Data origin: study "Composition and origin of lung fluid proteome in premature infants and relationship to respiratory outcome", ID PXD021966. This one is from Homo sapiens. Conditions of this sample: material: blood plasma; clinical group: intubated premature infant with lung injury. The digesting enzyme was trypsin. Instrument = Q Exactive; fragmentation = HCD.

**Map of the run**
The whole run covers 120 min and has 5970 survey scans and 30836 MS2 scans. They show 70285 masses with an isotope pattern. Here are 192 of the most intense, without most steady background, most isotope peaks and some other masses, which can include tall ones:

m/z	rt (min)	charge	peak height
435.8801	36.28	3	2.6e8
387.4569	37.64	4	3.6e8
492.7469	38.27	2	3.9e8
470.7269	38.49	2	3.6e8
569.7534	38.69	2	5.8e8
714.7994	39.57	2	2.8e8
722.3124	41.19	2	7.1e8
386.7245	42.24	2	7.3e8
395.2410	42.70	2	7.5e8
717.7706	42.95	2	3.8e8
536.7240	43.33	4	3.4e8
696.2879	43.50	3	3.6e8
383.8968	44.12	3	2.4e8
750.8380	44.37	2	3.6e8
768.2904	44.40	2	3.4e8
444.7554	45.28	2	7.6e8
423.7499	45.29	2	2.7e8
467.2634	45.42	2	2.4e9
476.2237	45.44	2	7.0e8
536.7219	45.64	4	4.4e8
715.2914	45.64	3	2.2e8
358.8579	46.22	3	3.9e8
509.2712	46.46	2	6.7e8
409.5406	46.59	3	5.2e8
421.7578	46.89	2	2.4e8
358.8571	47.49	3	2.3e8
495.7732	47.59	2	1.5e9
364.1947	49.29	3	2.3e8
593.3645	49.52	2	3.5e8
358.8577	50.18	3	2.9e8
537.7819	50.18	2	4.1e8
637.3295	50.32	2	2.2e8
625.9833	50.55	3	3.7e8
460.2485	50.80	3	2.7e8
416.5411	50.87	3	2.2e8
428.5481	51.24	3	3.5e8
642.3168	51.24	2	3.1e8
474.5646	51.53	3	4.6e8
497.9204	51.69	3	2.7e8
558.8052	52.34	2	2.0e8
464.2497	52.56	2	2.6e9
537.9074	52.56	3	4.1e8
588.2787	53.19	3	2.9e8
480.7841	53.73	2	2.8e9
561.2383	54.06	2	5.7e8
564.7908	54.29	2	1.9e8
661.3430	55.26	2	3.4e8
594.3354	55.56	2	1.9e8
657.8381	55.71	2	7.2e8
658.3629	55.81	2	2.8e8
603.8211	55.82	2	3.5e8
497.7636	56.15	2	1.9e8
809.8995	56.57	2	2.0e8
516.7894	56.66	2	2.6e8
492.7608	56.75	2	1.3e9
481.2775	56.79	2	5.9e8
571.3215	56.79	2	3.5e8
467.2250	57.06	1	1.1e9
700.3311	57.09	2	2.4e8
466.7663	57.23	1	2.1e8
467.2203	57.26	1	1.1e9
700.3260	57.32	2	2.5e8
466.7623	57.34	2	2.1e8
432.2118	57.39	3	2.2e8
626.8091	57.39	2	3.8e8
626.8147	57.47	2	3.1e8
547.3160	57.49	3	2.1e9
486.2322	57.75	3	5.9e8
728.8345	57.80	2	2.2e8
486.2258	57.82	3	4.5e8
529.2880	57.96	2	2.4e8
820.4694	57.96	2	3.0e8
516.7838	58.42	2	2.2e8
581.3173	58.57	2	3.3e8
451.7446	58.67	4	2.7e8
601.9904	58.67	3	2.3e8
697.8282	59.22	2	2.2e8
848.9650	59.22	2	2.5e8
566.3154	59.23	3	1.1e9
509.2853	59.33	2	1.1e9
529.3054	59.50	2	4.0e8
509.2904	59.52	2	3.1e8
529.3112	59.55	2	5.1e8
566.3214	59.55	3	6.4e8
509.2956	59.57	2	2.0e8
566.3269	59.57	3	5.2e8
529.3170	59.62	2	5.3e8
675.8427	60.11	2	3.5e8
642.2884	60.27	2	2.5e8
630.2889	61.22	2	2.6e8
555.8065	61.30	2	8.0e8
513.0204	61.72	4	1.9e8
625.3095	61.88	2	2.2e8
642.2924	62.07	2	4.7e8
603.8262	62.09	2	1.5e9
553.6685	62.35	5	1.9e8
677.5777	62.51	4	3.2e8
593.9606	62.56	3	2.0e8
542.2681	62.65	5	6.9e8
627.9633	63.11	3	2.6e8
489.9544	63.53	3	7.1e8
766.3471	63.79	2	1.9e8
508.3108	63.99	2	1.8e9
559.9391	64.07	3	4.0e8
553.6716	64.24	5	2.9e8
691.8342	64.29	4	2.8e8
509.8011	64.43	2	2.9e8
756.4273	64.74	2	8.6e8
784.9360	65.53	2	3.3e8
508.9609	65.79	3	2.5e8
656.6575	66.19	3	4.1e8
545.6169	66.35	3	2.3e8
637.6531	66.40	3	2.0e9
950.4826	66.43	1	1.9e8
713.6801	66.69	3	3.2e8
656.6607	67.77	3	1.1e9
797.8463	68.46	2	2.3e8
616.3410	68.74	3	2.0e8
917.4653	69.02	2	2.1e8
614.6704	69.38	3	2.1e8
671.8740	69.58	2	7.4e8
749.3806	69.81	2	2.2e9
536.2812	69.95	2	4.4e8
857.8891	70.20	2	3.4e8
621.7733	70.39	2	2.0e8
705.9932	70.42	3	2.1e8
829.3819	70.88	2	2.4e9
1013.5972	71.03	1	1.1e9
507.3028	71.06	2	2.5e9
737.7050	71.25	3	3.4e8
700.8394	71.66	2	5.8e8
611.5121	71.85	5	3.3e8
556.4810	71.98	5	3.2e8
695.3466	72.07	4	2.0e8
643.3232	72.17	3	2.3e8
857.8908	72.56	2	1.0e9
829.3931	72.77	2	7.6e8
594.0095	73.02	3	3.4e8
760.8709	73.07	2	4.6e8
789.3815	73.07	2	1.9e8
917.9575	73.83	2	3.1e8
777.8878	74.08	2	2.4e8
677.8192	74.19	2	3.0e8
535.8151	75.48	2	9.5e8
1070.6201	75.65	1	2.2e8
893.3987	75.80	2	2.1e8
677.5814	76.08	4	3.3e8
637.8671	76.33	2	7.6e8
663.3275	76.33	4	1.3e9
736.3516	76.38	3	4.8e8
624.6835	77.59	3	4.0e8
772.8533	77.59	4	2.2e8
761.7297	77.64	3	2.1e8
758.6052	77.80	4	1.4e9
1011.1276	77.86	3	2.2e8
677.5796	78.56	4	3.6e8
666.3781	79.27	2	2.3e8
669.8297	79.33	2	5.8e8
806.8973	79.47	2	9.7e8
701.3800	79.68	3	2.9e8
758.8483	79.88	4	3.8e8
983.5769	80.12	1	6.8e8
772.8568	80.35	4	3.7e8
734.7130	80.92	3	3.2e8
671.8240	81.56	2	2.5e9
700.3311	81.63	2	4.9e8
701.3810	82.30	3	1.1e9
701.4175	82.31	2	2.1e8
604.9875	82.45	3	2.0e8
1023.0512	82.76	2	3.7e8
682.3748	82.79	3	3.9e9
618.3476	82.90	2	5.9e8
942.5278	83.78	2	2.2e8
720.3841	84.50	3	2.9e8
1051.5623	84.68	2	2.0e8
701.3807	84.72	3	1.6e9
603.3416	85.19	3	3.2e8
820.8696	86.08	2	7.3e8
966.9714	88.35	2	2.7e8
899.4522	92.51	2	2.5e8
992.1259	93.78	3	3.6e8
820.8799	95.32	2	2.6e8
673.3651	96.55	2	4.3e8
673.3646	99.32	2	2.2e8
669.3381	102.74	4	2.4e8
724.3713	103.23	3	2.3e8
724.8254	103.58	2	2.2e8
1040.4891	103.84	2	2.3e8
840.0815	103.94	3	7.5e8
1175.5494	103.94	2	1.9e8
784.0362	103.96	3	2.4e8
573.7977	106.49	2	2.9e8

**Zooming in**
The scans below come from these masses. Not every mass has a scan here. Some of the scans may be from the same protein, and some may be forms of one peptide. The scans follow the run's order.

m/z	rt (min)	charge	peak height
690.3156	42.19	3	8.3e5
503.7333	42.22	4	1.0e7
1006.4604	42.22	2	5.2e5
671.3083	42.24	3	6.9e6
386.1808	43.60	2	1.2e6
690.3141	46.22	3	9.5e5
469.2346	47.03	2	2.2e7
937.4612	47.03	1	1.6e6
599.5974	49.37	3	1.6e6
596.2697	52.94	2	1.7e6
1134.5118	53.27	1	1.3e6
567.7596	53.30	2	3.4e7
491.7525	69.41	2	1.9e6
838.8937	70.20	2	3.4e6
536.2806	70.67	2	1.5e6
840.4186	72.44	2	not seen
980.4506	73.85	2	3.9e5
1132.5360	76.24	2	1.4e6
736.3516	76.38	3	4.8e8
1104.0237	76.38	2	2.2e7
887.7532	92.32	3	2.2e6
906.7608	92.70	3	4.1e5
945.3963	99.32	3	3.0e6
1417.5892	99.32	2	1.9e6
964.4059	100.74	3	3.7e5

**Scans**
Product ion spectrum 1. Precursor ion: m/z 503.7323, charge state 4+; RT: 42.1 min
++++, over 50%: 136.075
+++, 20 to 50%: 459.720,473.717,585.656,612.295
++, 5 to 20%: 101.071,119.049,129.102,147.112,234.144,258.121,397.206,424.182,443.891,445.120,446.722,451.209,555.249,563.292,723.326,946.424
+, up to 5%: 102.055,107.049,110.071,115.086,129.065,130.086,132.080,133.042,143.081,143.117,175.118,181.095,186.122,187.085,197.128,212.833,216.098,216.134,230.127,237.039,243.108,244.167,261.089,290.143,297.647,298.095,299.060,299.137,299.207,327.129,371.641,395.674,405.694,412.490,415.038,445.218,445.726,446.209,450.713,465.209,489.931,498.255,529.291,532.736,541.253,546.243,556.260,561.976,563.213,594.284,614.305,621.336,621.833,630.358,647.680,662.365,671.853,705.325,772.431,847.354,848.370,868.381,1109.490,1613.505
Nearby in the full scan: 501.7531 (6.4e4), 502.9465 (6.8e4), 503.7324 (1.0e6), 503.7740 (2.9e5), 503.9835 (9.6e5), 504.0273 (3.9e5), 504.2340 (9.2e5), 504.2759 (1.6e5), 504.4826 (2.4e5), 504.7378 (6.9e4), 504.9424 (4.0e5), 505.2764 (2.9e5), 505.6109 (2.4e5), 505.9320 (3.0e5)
Leading candidate: C(cam)HAGHLNGVYYQGGTYSK
Conf.: secure
Protein: Fibrinogen gamma chain (FGG, P02679)
Interpreted peaks: 147.112 y1+; 234.144 y2+; 397.206 y3+; 498.255 y4+; 612.295 y6+; 298.095 b2+; 563.213 b5+; 395.674 b7++; 847.354 b8+; 424.182 b8++; 946.424 b9+; 473.717 b9++; 1109.490 b10+; 555.249 b10++; 129.102 y1-H2O+; 130.086 y1-NH3+; 216.134 y2-H2O+; 594.284 y6-H2O+; 297.647 y6-H2O++; 723.326 y7-NH3+; 465.209 b9-NH3++; 546.243 b10-H2O++; 133.042 a1+; 129.065 AG internal; 216.098 GGT internal; 243.108 QGG internal; 101.071 Imm-Q; 110.071 Imm-H; 136.075 Imm-Y

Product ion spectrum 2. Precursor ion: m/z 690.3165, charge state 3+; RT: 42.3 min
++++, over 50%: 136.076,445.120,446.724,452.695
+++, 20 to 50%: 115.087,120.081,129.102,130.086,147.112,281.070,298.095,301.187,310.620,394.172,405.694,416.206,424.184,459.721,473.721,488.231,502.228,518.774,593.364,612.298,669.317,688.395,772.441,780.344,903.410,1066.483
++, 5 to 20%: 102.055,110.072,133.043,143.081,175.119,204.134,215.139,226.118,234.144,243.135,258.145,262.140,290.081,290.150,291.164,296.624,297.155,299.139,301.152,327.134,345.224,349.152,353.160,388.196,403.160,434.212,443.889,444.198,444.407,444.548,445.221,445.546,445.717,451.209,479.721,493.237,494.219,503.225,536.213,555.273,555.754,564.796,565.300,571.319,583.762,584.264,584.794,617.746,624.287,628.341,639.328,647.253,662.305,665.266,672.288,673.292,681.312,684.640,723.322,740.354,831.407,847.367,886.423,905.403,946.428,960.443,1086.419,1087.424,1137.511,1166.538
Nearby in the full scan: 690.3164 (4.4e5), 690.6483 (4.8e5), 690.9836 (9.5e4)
Against scan 1, this peptide measures about 57.03 Da heavier. Recurring here: that scan's b2+, y1+, y2+ and y6+. Shifted by that mass, divided by the ion's charge: scan 1's b7++ to 424.184, b8++ to 452.695, b9++ to 502.228, b10++ to 583.762, y4+ to 555.273 (y5+ here).
Leading candidate: C(cam)HAGH(cam)LNGVYYQGGTYSK
Conf.: favoured
Protein: Fibrinogen gamma chain (FGG, P02679), if the peptide is right
Interpreted peaks: 147.112 y1+; 234.144 y2+; 555.273 y5+; 612.298 y6+; 740.354 y7+; 903.410 y8+; 1066.483 y9+; 886.423 y16++; 298.095 b2+; 310.620 b5++; 847.367 b7+; 424.184 b7++; 452.695 b8++; 502.228 b9++; 583.762 b10++; 129.102 y1-H2O+; 130.086 y1-NH3+; 723.322 y7-NH3+; 946.428 y17-NH3++; 133.043 a1+; 684.640 precursor-NH3+++; 349.152 YQG internal; 110.072 Imm-H; 136.076 Imm-Y; 584.264 b10++ isotope

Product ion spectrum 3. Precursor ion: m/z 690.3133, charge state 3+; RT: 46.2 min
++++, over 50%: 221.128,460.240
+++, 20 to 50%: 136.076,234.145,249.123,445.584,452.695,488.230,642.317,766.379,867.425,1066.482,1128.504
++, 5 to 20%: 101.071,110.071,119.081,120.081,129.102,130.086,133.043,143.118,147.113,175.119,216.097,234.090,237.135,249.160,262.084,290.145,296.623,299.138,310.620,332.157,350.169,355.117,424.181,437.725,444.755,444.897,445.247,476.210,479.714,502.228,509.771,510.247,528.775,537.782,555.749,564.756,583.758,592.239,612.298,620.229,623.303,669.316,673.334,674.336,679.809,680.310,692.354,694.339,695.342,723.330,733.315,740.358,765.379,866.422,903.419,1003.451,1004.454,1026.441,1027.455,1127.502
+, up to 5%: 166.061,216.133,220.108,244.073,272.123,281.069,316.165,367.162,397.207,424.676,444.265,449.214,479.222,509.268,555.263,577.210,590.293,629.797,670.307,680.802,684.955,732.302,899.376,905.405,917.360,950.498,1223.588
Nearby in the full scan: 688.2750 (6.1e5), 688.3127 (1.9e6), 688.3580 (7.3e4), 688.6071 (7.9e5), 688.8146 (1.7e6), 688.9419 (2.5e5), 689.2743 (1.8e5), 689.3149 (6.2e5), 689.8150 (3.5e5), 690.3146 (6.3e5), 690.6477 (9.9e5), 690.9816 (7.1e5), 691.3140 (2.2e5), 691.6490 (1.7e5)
Compared with scan 1, the neutral mass is about 57.02 Da heavier. The peaks in common include scan 1's y1+, y2+, y3+ and y6+. Shifted by that mass, divided by the ion's charge: that scan's b2+ to 355.117, b5+ to 620.229, b7++ to 424.181, b8++ to 452.695, b9+ to 1003.451.
Leading candidate: C(cam)H(cam)AGHLNGVYYQGGTYSK
Conf.: uncertain
Also possible: (cam)-C(cam)HAGHLNGVYYQGGTYSK [outside chance]; C(cam)HAGH(cam)LNGVYYQGGTYSK [outside chance]
Same sequence; the site is what is uncertain.
Protein: Fibrinogen gamma chain (FGG, P02679), if the peptide is right
Interpreted peaks, taking the likeliest candidate: 147.113 y1+; 234.145 y2+; 397.207 y3+; 612.298 y6+; 740.358 y7+; 903.419 y8+; 1066.482 y9+; 355.117 b2+; 620.229 b5+; 310.620 b5++; 733.315 b6+; 367.162 b6++; 424.181 b7++; 452.695 b8++; 1003.451 b9+; 502.228 b9++; 583.758 b10++; 129.102 y1-H2O+; 130.086 y1-NH3+; 216.133 y2-H2O+; 723.330 y7-NH3+; 133.043 a1+; 592.239 a5+; 216.097 GGT internal; 101.071 Imm-Q; 110.071 Imm-H; 136.076 Imm-Y; 1004.454 b9+ isotope

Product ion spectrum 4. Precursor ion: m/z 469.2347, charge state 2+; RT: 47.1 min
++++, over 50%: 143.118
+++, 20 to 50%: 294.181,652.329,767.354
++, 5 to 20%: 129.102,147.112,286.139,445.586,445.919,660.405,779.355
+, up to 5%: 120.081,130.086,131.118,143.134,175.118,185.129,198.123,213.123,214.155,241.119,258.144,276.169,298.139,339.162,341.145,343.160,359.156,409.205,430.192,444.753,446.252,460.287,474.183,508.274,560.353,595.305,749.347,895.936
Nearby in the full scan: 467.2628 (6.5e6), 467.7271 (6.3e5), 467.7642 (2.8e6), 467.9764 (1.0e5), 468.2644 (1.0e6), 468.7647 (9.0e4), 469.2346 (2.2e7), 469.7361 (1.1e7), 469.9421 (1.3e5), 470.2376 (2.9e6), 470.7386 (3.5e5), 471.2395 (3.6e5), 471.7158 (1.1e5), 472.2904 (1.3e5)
Leading candidate: (cam)-LDGSVDFK
Conf.: probable
Protein: Fibrinogen gamma chain (FGG, P02679)
Interpreted peaks: 147.112 y1+; 294.181 y2+; 409.205 y3+; 508.274 y4+; 595.305 y5+; 652.329 y6+; 767.354 y7+; 286.139 b2+; 343.160 b3+; 430.192 b4+; 129.102 y1-H2O+; 130.086 y1-NH3+; 276.169 y2-H2O+; 749.347 y7-H2O+; 143.118 a1+; 258.144 a2+; 359.156 DGSV internal; 120.081 Imm-F

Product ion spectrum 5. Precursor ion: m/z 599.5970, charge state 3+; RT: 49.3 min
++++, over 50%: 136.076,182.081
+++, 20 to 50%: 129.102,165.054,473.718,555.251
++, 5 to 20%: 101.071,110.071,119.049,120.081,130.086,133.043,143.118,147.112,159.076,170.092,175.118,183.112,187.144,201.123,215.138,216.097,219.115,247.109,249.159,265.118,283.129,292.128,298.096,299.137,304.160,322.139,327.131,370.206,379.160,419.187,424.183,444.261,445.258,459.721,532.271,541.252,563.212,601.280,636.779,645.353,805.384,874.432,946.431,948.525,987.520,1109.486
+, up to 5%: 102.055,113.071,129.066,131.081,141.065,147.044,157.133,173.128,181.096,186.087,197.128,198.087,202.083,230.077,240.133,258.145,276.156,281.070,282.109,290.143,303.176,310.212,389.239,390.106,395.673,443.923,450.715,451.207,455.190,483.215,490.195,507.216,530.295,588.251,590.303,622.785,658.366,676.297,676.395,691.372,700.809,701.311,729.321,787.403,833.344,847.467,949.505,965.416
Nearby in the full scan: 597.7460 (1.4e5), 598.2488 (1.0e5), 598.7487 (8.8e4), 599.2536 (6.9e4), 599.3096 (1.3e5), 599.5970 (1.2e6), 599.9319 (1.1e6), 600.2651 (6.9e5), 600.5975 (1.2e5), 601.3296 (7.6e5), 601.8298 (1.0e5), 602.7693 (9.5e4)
Against scan 1, this peptide measures about 215.13 Da lighter. The peaks in common include that scan's b2+, b5+, b7++, b8++, b9+, b9++, b10+ and b10++. Shifted by that mass: that scan's y3+ to 182.081 (y1+ here), y4+ to 283.129 (y2+ here).
Leading candidate: C(cam)HAGHLNGVYYQGGTY
Conf.: secure
Protein: Fibrinogen gamma chain (FGG, P02679)
Interpreted peaks: 182.081 y1+; 283.129 y2+; 298.096 b2+; 563.212 b5+; 282.109 b5++; 676.297 b6+; 395.673 b7++; 424.183 b8++; 946.431 b9+; 473.718 b9++; 1109.486 b10+; 555.251 b10++; 636.779 b11++; 700.809 b12++; 729.321 b13++; 265.118 y2-H2O+; 322.139 y3-H2O+; 379.160 y4-H2O+; 507.216 y5-H2O+; 833.344 y7-H2O+; 133.043 a1+; 129.066 AG internal; 131.081 GT-CO internal; 141.065 GT-H2O internal; 159.076 GT internal; 186.087 QG internal; 198.087 GGT-H2O internal; 216.097 GGT internal; 292.128 YQ internal; 299.137 YY-CO internal; 327.131 YY internal; 455.190 YYQ internal; 101.071 Imm-Q; 110.071 Imm-H; 136.076 Imm-Y; 701.311 b12++ isotope

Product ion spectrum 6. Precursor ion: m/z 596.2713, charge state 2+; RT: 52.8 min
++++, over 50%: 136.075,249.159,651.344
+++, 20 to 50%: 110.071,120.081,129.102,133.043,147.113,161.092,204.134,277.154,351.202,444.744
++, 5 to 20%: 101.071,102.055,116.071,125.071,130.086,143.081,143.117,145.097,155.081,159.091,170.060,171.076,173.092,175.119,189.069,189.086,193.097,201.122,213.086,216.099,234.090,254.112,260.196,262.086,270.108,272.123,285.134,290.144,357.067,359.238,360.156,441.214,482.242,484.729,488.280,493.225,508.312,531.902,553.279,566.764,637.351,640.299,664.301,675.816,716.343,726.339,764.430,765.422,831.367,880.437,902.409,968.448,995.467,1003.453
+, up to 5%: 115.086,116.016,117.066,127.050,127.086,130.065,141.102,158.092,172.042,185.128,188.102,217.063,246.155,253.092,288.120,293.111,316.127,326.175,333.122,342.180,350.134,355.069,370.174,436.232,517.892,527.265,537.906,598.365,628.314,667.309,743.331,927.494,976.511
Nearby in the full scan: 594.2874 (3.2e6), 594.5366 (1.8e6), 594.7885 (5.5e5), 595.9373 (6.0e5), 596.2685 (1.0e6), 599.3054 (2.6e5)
Leading candidate: TSTADYAM(cam)FK
Conf.: uncertain
Protein: Fibrinogen gamma chain (FGG, P02679), if the peptide is right
Interpreted peaks: 147.113 y1+; 482.242 y3+; 553.279 y4+; 716.343 y5+; 831.367 y6+; 902.409 y7+; 1003.453 y8+; 189.086 b2+; 129.102 y1-H2O+; 130.086 y1-NH3+; 277.154 y2-NH3+; 493.225 y8-H2O++; 171.076 b2-H2O+; 272.123 b3-H2O+; 161.092 a2+; 270.108 TAD-H2O internal; 288.120 TAD internal; 350.134 ADY internal; 120.081 Imm-F; 136.075 Imm-Y

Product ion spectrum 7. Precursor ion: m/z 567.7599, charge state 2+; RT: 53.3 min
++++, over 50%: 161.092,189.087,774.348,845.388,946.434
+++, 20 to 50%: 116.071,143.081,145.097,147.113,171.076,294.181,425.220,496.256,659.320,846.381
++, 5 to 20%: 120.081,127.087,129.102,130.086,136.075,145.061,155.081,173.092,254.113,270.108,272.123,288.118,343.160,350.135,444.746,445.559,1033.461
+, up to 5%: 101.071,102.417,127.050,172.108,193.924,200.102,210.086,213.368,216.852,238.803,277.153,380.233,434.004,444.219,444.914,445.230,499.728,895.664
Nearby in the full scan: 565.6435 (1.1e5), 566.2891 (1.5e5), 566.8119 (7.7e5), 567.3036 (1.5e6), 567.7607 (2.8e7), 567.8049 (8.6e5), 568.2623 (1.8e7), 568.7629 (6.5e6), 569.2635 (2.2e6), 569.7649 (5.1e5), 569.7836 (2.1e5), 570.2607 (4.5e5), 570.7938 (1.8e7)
Leading candidate: TSTADYAMFK
Conf.: secure
Protein: Fibrinogen gamma chain (FGG, P02679)
Interpreted peaks: 147.113 y1+; 294.181 y2+; 425.220 y3+; 496.256 y4+; 659.320 y5+; 774.348 y6+; 845.388 y7+; 946.434 y8+; 1033.461 y9+; 189.087 b2+; 129.102 y1-H2O+; 130.086 y1-NH3+; 277.153 y2-NH3+; 171.076 b2-H2O+; 272.123 b3-H2O+; 343.160 b4-H2O+; 161.092 a2+; 145.097 TA-CO internal; 155.081 TA-H2O internal; 173.092 TA internal; 270.108 TAD-H2O internal; 288.118 TAD internal; 350.135 ADY internal; 120.081 Imm-F; 136.075 Imm-Y

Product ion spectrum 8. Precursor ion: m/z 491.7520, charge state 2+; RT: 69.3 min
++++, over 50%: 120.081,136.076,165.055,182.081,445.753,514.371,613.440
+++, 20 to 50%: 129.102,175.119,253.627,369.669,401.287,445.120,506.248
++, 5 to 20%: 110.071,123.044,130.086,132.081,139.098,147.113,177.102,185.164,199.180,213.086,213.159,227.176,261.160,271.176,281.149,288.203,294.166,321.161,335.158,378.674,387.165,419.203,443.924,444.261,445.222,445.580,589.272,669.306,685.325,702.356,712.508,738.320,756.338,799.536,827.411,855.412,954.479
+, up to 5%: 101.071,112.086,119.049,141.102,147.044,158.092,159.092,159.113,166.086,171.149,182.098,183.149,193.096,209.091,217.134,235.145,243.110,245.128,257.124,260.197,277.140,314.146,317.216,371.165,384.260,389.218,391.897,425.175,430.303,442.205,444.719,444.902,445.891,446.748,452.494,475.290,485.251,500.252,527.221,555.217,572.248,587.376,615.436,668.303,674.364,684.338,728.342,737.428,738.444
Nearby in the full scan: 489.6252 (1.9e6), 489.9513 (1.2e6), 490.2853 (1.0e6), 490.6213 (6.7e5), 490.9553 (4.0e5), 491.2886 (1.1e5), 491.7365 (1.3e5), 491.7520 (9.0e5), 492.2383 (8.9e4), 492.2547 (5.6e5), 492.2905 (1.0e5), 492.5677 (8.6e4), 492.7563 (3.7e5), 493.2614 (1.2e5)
Leading candidate: ANQQFLVY
Conf.: secure
Protein: Fibrinogen gamma chain (FGG, P02679)
Interpreted peaks: 182.081 y1+; 281.149 y2+; 314.146 b3+; 442.205 b4+; 589.272 b5+; 702.356 b6+; 425.175 b4-NH3+; 572.248 b5-NH3+; 685.325 b6-NH3+; 158.092 a2+; 674.364 a6+; 371.165 NQQ internal; 389.218 QFL internal; 101.071 Imm-Q; 120.081 Imm-F; 136.076 Imm-Y

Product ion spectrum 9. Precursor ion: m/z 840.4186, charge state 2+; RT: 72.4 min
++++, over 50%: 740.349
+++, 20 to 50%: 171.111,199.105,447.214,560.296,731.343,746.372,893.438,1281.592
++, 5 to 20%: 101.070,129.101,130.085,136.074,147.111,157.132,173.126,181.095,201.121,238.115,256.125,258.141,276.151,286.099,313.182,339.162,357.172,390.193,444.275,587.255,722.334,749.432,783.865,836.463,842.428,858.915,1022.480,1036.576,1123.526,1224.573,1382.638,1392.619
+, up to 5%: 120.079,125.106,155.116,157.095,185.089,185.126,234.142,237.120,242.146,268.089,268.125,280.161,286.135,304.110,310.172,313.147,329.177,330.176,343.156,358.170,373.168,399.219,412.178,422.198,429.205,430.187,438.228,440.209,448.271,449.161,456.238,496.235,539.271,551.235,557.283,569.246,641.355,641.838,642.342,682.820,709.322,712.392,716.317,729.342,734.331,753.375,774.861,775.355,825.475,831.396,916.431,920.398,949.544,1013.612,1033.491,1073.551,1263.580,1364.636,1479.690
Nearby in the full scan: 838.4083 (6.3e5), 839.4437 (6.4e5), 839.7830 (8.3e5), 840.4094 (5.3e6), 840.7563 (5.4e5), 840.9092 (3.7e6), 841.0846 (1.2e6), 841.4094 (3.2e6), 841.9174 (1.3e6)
Leading candidate: LSPTGTTEFWLGNEK
Conf.: secure
Protein: Fibrinogen gamma chain (FGG, P02679)
Interpreted peaks: 147.111 y1+; 276.151 y2+; 390.193 y3+; 447.214 y4+; 560.296 y5+; 746.372 y6+; 893.438 y7+; 1022.480 y8+; 1123.526 y9+; 1224.573 y10+; 1281.592 y11+; 1382.638 y12+; 1479.690 y13+; 740.349 y13++; 783.865 y14++; 201.121 b2+; 399.219 b4+; 456.238 b5+; 557.283 b6+; 129.101 y1-H2O+; 130.085 y1-NH3+; 258.141 y2-H2O+; 373.168 y3-NH3+; 429.205 y4-H2O+; 430.187 y4-NH3+; 729.342 y6-NH3+; 1263.580 y11-H2O+; 1364.636 y12-H2O+; 682.820 y12-H2O++; 731.343 y13-H2O++; 774.861 y14-H2O++; 775.355 y14-NH3++; 280.161 b3-H2O+; 438.228 b5-H2O+; 539.271 b6-H2O+; 916.431 b9-H2O+; 173.126 a2+; 831.396 precursor-H2O++; 157.095 SP-CO internal; 171.111 LG internal; 181.095 PT-H2O internal; 185.089 SP internal; 199.105 PT internal; 238.115 PTG-H2O internal; 256.125 PTG internal; 268.125 SPT-H2O internal; 286.135 SPT internal; 343.156 SPTG internal; 357.172 PTGT internal; 587.255 PTGTTE internal; 120.079 Imm-F

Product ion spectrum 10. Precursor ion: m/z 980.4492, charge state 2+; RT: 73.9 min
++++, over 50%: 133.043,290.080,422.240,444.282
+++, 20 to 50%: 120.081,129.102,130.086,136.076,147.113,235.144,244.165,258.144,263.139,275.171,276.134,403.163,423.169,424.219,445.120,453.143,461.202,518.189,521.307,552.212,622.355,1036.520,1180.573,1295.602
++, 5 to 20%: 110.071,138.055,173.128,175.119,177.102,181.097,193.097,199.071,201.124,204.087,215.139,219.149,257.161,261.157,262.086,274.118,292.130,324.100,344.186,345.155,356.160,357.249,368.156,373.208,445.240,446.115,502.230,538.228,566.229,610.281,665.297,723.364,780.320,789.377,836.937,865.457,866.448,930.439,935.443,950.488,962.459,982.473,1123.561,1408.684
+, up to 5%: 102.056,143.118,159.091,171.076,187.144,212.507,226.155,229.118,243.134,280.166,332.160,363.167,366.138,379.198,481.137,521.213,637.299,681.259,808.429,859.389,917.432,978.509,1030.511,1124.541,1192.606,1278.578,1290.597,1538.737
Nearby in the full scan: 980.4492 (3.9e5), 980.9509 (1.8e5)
Leading candidate: VYC(cam)EIDGSGNGWTVFQK
Conf.: secure
Protein: Fibrinogen gamma chain (FGG, P02679)
Interpreted peaks: 147.113 y1+; 275.171 y2+; 422.240 y3+; 521.307 y4+; 622.355 y5+; 808.429 y6+; 865.457 y7+; 1036.520 y9+; 1123.561 y10+; 1180.573 y11+; 1295.602 y12+; 1408.684 y13+; 263.139 b2+; 423.169 b3+; 552.212 b4+; 665.297 b5+; 780.320 b6+; 129.102 y1-H2O+; 130.086 y1-NH3+; 257.161 y2-H2O+; 258.144 y2-NH3+; 1278.578 y12-NH3+; 235.144 a2+; 637.299 a5+; 173.128 TV-CO internal; 201.124 TV internal; 215.139 EI-CO internal; 229.118 ID internal; 243.134 EI internal; 262.086 C(cam)E-CO internal; 276.134 FQ internal; 290.080 C(cam)E internal; 324.100 YC(cam) internal; 345.155 GWT internal; 403.163 C(cam)EI internal; 453.143 YC(cam)E internal; 518.189 C(cam)EID internal; 566.229 YC(cam)EI internal; 102.056 Imm-E; 120.081 Imm-F; 133.043 Imm-C(cam); 136.076 Imm-Y; 159.091 Imm-W

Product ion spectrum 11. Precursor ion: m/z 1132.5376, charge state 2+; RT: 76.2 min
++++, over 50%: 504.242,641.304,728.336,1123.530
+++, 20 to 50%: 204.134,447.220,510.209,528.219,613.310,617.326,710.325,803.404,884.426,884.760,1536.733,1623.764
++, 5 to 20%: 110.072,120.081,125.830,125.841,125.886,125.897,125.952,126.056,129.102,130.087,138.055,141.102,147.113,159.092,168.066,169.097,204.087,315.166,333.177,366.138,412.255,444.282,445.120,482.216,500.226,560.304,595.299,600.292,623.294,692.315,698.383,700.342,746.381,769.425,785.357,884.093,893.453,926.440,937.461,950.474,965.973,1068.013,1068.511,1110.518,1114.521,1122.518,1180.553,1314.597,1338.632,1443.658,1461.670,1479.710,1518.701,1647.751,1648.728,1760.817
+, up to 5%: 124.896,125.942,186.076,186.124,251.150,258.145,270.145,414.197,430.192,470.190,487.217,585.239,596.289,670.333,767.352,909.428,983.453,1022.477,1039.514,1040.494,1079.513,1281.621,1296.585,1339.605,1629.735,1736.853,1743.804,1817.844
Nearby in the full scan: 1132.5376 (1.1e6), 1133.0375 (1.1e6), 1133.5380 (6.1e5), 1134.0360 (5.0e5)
Leading candidate: EGFGHLSPTGTTEFWLGNE(cam)K
Conf.: favoured
Also possible: EGFGHLSPTGTTEFWLGNEK(cam) [outside chance]
Same sequence; the site is what is uncertain.
Protein: Fibrinogen gamma chain (FGG, P02679), if the peptide is right
Interpreted peaks, taking the likeliest candidate: 147.113 y1+; 333.177 y2+; 447.220 y3+; 504.242 y4+; 617.326 y5+; 803.404 y6+; 950.474 y7+; 1079.513 y8+; 1180.553 y9+; 1281.621 y10+; 1338.632 y11+; 1536.733 y13+; 1623.764 y14+; 1736.853 y15+; 937.461 y16++; 965.973 y17++; 1068.013 y19++; 528.219 b5+; 641.304 b6+; 728.336 b7+; 926.440 b9+; 983.453 b10+; 1314.597 b13+; 1461.670 b14+; 1647.751 b15+; 1760.817 b16+; 1817.844 b17+; 909.428 b17++; 129.102 y1-H2O+; 130.087 y1-NH3+; 315.166 y2-H2O+; 430.192 y3-NH3+; 487.217 y4-NH3+; 510.209 b5-H2O+; 623.294 b6-H2O+; 710.325 b7-H2O+; 1296.585 b13-H2O+; 1443.658 b14-H2O+; 1629.735 b15-H2O+; 500.226 a5+; 613.310 a6+; 700.342 a7+; 1123.530 precursor-H2O++; 251.150 HL internal; 110.072 Imm-H; 120.081 Imm-F; 159.092 Imm-W; 1068.511 y19++ isotope

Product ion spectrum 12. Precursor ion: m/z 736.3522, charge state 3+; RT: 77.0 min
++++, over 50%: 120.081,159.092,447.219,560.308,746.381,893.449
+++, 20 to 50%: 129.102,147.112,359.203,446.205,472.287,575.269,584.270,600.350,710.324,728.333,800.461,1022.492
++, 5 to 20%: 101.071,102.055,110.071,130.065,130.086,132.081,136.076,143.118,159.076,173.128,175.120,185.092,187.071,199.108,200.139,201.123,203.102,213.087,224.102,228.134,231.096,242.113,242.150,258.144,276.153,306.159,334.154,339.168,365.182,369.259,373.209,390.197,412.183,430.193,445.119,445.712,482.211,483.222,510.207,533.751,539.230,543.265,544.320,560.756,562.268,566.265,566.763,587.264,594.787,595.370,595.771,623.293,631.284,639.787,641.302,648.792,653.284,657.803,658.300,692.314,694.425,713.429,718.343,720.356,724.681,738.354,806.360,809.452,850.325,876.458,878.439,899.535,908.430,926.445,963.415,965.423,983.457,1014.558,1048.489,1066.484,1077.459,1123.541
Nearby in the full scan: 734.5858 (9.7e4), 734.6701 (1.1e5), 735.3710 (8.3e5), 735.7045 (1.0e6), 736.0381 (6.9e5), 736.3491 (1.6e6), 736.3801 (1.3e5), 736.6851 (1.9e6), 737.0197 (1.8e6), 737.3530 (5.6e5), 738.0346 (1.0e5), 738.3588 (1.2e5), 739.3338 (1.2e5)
Relative to scan 9, this peptide measures about 527.21 Da heavier. The peaks in common include that scan's y2+, y3+, y4+, y5+, y6+, y7+, y8+ and y9+. Shifted by that mass: that scan's b2+ to 728.333 (b7+ here), b5+ to 983.457 (b10+ here).
Leading candidate: EGFGHLSPTGTTEFWLGNEK
Conf.: secure
Protein: Fibrinogen gamma chain (FGG, P02679)
Interpreted peaks: 147.112 y1+; 276.153 y2+; 390.197 y3+; 447.219 y4+; 560.308 y5+; 746.381 y6+; 893.449 y7+; 1022.492 y8+; 1123.541 y9+; 562.268 y9++; 187.071 b2+; 641.302 b6+; 728.333 b7+; 983.457 b10+; 657.803 b13++; 129.102 y1-H2O+; 130.086 y1-NH3+; 258.144 y2-H2O+; 430.193 y4-NH3+; 365.182 y6-NH3++; 510.207 b5-H2O+; 623.293 b6-H2O+; 710.324 b7-H2O+; 908.430 b9-H2O+; 483.222 b10-H2O++; 1066.484 b11-H2O+; 533.751 b11-H2O++; 584.270 b12-H2O++; 648.792 b13-H2O++; 102.055 a1+; 159.076 a2+; 173.128 LS-CO internal; 185.092 SP internal; 199.108 PT internal; 201.123 LS internal; 203.102 TT internal; 213.087 TE-H2O internal; 231.096 TE internal; 306.159 FW-CO internal; 334.154 FW internal; 587.264 PTGTTE internal; 110.071 Imm-H; 120.081 Imm-F; 159.092 Imm-W; 658.300 b13++ isotope

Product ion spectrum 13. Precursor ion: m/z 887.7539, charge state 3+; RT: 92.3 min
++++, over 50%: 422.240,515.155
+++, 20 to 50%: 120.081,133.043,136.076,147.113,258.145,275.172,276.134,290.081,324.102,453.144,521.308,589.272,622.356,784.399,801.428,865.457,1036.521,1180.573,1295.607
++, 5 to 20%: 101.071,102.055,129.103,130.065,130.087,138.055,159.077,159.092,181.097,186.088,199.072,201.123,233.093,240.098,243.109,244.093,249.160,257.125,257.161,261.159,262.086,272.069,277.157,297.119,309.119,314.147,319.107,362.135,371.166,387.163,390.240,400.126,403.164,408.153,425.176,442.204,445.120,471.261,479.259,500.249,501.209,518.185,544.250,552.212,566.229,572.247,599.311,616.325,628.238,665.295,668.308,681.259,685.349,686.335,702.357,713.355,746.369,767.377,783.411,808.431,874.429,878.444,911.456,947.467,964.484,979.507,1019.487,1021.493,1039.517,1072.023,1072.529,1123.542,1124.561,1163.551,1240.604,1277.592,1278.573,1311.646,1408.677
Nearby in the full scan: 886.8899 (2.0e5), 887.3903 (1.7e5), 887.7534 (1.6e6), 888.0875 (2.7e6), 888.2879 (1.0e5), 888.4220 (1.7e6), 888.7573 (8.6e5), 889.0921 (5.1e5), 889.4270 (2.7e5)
Compared with scan 10, the neutral mass is about 701.36 Da heavier. The peaks in common include scan 10's y4+, y5+, y6+, y7+, y9+, y11+, y12+ and y13+. Shifted by that mass: that scan's b2+ to 964.484 (b8+ here).
Leading candidate: ANQQFLVYC(cam)EIDGSGNGWTVFQK
Conf.: secure
Protein: Fibrinogen gamma chain (FGG, P02679)
Interpreted peaks: 147.113 y1+; 275.172 y2+; 422.240 y3+; 521.308 y4+; 261.159 y4++; 622.356 y5+; 808.431 y6+; 865.457 y7+; 979.507 y8+; 1036.521 y9+; 1180.573 y11+; 1295.607 y12+; 1408.677 y13+; 186.088 b2+; 314.147 b3+; 442.204 b4+; 589.272 b5+; 702.357 b6+; 801.428 b7+; 964.484 b8+; 129.103 y1-H2O+; 130.087 y1-NH3+; 257.161 y2-H2O+; 258.145 y2-NH3+; 1019.487 y9-NH3+; 1163.551 y11-NH3+; 1277.592 y12-H2O+; 1278.573 y12-NH3+; 297.119 b3-NH3+; 425.176 b4-NH3+; 572.247 b5-NH3+; 783.411 b7-H2O+; 784.399 b7-NH3+; 947.467 b8-NH3+; 201.123 TV internal; 243.109 NQ internal; 257.125 QQ internal; 262.086 C(cam)E-CO internal; 272.069 C(cam)E-H2O internal; 276.134 QF internal; 290.081 C(cam)E internal; 324.102 YC(cam) internal; 371.166 NQQ internal; 403.164 C(cam)EI internal; 453.144 YC(cam)E internal; 552.212 VYC(cam)E internal; 566.229 YC(cam)EI internal; 101.071 Imm-Q; 102.055 Imm-E; 120.081 Imm-F; 133.043 Imm-C(cam); 136.076 Imm-Y; 159.092 Imm-W

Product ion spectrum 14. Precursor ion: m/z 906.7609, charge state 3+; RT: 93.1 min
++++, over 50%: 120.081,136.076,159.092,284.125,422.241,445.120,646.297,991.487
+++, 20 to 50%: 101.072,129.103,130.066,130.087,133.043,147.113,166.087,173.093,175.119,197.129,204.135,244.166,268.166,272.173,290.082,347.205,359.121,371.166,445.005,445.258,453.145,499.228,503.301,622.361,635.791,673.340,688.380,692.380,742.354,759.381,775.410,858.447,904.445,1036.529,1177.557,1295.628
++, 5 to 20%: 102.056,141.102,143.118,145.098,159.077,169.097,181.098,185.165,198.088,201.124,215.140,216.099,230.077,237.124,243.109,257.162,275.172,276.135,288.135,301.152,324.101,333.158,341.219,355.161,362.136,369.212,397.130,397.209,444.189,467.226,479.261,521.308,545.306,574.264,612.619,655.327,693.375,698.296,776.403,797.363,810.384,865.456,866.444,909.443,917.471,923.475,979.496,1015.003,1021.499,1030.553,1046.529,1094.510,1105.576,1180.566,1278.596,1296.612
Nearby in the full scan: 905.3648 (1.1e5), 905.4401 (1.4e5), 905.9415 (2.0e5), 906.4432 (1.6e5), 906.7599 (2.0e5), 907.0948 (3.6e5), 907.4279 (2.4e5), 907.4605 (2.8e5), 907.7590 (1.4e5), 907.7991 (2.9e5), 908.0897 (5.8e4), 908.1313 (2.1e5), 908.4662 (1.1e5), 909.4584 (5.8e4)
Relative to scan 13, this peptide measures about 57.02 Da heavier. Shared peaks include scan 13's y2+, y3+, y4+, y5+, y7+, y8+, y9+ and y11+. Moved by the same mass: scan 13's b2+ to 243.109, b3+ to 371.166, b4+ to 499.228, b5+ to 646.297, b6+ to 759.381.
Leading candidate: (cam)-ANQQFLVYC(cam)EIDGSGNGWTVFQK
Conf.: probable
Protein: Fibrinogen gamma chain (FGG, P02679)
Interpreted peaks: 147.113 y1+; 275.172 y2+; 422.241 y3+; 521.308 y4+; 622.361 y5+; 865.456 y7+; 979.496 y8+; 1036.529 y9+; 1180.566 y11+; 1295.628 y22++; 243.109 b2+; 371.166 b3+; 499.228 b4+; 646.297 b5+; 759.381 b6+; 858.447 b7+; 1021.499 b8+; 129.103 y1-H2O+; 130.087 y1-NH3+; 257.162 y2-H2O+; 503.301 y4-H2O+; 1278.596 y12-NH3+; 742.354 b6-NH3+; 101.072 a1+; 453.145 YC(cam)E internal; 102.056 Imm-E; 120.081 Imm-F; 133.043 Imm-C(cam); 136.076 Imm-Y; 159.092 Imm-W

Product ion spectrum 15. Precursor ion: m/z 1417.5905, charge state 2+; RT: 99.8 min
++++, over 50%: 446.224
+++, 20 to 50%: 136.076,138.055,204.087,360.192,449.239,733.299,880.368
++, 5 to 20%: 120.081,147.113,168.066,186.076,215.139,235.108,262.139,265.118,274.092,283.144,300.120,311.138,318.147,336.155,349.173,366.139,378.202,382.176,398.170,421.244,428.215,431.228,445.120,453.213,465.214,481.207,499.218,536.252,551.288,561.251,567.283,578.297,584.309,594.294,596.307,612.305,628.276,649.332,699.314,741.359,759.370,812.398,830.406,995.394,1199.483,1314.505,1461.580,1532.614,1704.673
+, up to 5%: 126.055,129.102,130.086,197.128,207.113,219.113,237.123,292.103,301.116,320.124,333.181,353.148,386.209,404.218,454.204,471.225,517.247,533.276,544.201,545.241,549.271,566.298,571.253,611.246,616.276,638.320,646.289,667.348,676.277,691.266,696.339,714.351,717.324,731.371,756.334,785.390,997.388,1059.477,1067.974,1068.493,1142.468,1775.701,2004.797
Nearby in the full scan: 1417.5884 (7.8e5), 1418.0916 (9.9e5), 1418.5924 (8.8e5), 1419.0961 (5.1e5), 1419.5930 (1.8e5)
Leading candidate: LTYAYFAGGDAGDAFDGFDFGDDPSDK
Conf.: secure
Protein: Fibrinogen gamma chain (FGG, P02679)
Interpreted peaks: 147.113 y1+; 262.139 y2+; 349.173 y3+; 446.224 y4+; 561.251 y5+; 676.277 y6+; 733.299 y7+; 880.368 y8+; 995.394 y9+; 1142.468 y10+; 1199.483 y11+; 1314.505 y12+; 1461.580 y13+; 1532.614 y14+; 1704.673 y16+; 1775.701 y17+; 215.139 b2+; 378.202 b3+; 449.239 b4+; 612.305 b5+; 759.370 b6+; 830.406 b7+; 1059.477 b10+; 129.102 y1-H2O+; 130.086 y1-NH3+; 428.215 y4-H2O+; 197.128 b2-H2O+; 360.192 b3-H2O+; 431.228 b4-H2O+; 594.294 b5-H2O+; 741.359 b6-H2O+; 812.398 b7-H2O+; 421.244 a4+; 584.309 a5+; 731.371 a6+; 207.113 YA-CO internal; 219.113 FA internal; 235.108 YA internal; 237.123 TY-CO internal; 265.118 TY internal; 283.144 YF-CO internal; 300.120 DPS internal; 301.116 AGGD internal; 311.138 YF internal; 318.147 TYA-H2O internal; 320.124 FDG internal; 336.155 TYA internal; 382.176 AYF internal; 398.170 YAY internal; 453.213 AYFA internal; 499.218 TYAY internal; 545.241 YAYF internal; 120.081 Imm-F; 136.076 Imm-Y

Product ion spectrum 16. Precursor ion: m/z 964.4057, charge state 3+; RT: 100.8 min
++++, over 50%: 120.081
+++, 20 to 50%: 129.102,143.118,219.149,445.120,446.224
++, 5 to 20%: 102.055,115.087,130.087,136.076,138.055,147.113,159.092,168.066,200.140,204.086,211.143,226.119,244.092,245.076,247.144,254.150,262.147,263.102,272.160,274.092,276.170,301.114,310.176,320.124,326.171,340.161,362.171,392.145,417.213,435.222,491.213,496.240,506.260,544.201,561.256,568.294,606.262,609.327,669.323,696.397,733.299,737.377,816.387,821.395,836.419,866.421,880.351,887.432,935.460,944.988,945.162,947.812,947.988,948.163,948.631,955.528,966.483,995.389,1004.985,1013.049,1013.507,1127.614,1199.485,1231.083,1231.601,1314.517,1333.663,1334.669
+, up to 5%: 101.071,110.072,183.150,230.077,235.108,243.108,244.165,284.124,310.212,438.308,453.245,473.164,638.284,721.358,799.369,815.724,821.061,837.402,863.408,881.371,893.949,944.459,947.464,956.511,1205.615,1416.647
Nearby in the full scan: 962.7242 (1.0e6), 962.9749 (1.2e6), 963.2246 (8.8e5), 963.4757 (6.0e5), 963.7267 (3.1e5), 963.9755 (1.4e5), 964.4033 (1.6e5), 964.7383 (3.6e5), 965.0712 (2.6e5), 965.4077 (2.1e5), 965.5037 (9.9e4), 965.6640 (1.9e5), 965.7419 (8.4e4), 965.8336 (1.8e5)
Relative to scan 15, the neutral mass is about 57.03 Da heavier. Shared peaks include that scan's y1+, y4+, y5+, y7+, y9+, y11+ and y12+. Shifted by that mass: that scan's b2+ to 272.160, b3+ to 435.222, b4+ to 506.260, b5+ to 669.323, b6+ to 816.387.
Leading candidate: (cam)-LTYAYFAGGDAGDAFDGFDFGDDPSDK
Conf.: favoured
Protein: Fibrinogen gamma chain (FGG, P02679), if the peptide is right
Interpreted peaks: 147.113 y1+; 446.224 y4+; 561.256 y5+; 733.299 y7+; 995.389 y9+; 1199.485 y11+; 1314.517 y12+; 272.160 b2+; 435.222 b3+; 506.260 b4+; 669.323 b5+; 816.387 b6+; 887.432 b7+; 944.459 b8+; 129.102 y1-H2O+; 130.087 y1-NH3+; 254.150 b2-H2O+; 417.213 b3-H2O+; 143.118 a1+; 244.165 a2+; 230.077 GGD internal; 244.092 GDA internal; 301.114 AGGD internal; 320.124 FDG internal; 120.081 Imm-F; 136.076 Imm-Y

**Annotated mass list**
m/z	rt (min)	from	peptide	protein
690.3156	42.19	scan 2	C(cam)HAGH(cam)LNGVYYQGGTYSK (uncertain)	FGG, if the peptide is right
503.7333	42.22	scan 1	C(cam)HAGHLNGVYYQGGTYSK	FGG
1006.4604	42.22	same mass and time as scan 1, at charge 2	C(cam)HAGHLNGVYYQGGTYSK	FGG
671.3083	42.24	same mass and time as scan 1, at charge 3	C(cam)HAGHLNGVYYQGGTYSK	FGG
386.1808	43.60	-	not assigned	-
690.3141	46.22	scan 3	C(cam)H(cam)AGHLNGVYYQGGTYSK (uncertain)	FGG, if the peptide is right
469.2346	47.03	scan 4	(cam)-LDGSVDFK	FGG
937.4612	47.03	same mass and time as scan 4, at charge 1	(cam)-LDGSVDFK	FGG
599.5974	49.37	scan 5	C(cam)HAGHLNGVYYQGGTY	FGG
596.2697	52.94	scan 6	TSTADYAM(cam)FK (only a guess)	FGG, if the peptide is right
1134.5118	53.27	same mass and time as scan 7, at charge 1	TSTADYAMFK	FGG
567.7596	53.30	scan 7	TSTADYAMFK	FGG
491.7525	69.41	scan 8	ANQQFLVY	FGG
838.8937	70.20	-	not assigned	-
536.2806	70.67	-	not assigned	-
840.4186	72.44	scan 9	LSPTGTTEFWLGNEK	FGG
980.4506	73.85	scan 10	VYC(cam)EIDGSGNGWTVFQK	FGG
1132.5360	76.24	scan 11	EGFGHLSPTGTTEFWLGNE(cam)K (uncertain)	FGG, if the peptide is right
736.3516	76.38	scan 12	EGFGHLSPTGTTEFWLGNEK	FGG
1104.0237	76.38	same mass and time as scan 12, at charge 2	EGFGHLSPTGTTEFWLGNEK	FGG
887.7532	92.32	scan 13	ANQQFLVYC(cam)EIDGSGNGWTVFQK	FGG
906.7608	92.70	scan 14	(cam)-ANQQFLVYC(cam)EIDGSGNGWTVFQK	FGG
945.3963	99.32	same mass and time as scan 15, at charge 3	LTYAYFAGGDAGDAFDGFDFGDDPSDK	FGG
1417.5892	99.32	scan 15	LTYAYFAGGDAGDAFDGFDFGDDPSDK	FGG
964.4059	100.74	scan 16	(cam)-LTYAYFAGGDAGDAFDGFDFGDDPSDK (uncertain)	FGG, if the peptide is right

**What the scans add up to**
- Scans 1, 4, 5, 7, 8, 9, 10, 12, 13, 14 and 15: 10 peptides of Fibrinogen gamma chain (FGG, P02679). These scans cover residues 200-222, 224-231, 239-258, 283-292, 302-328 and 365-382 of its 453 residues. Scans 2, 3, 6, 11 and 16 may belong here too.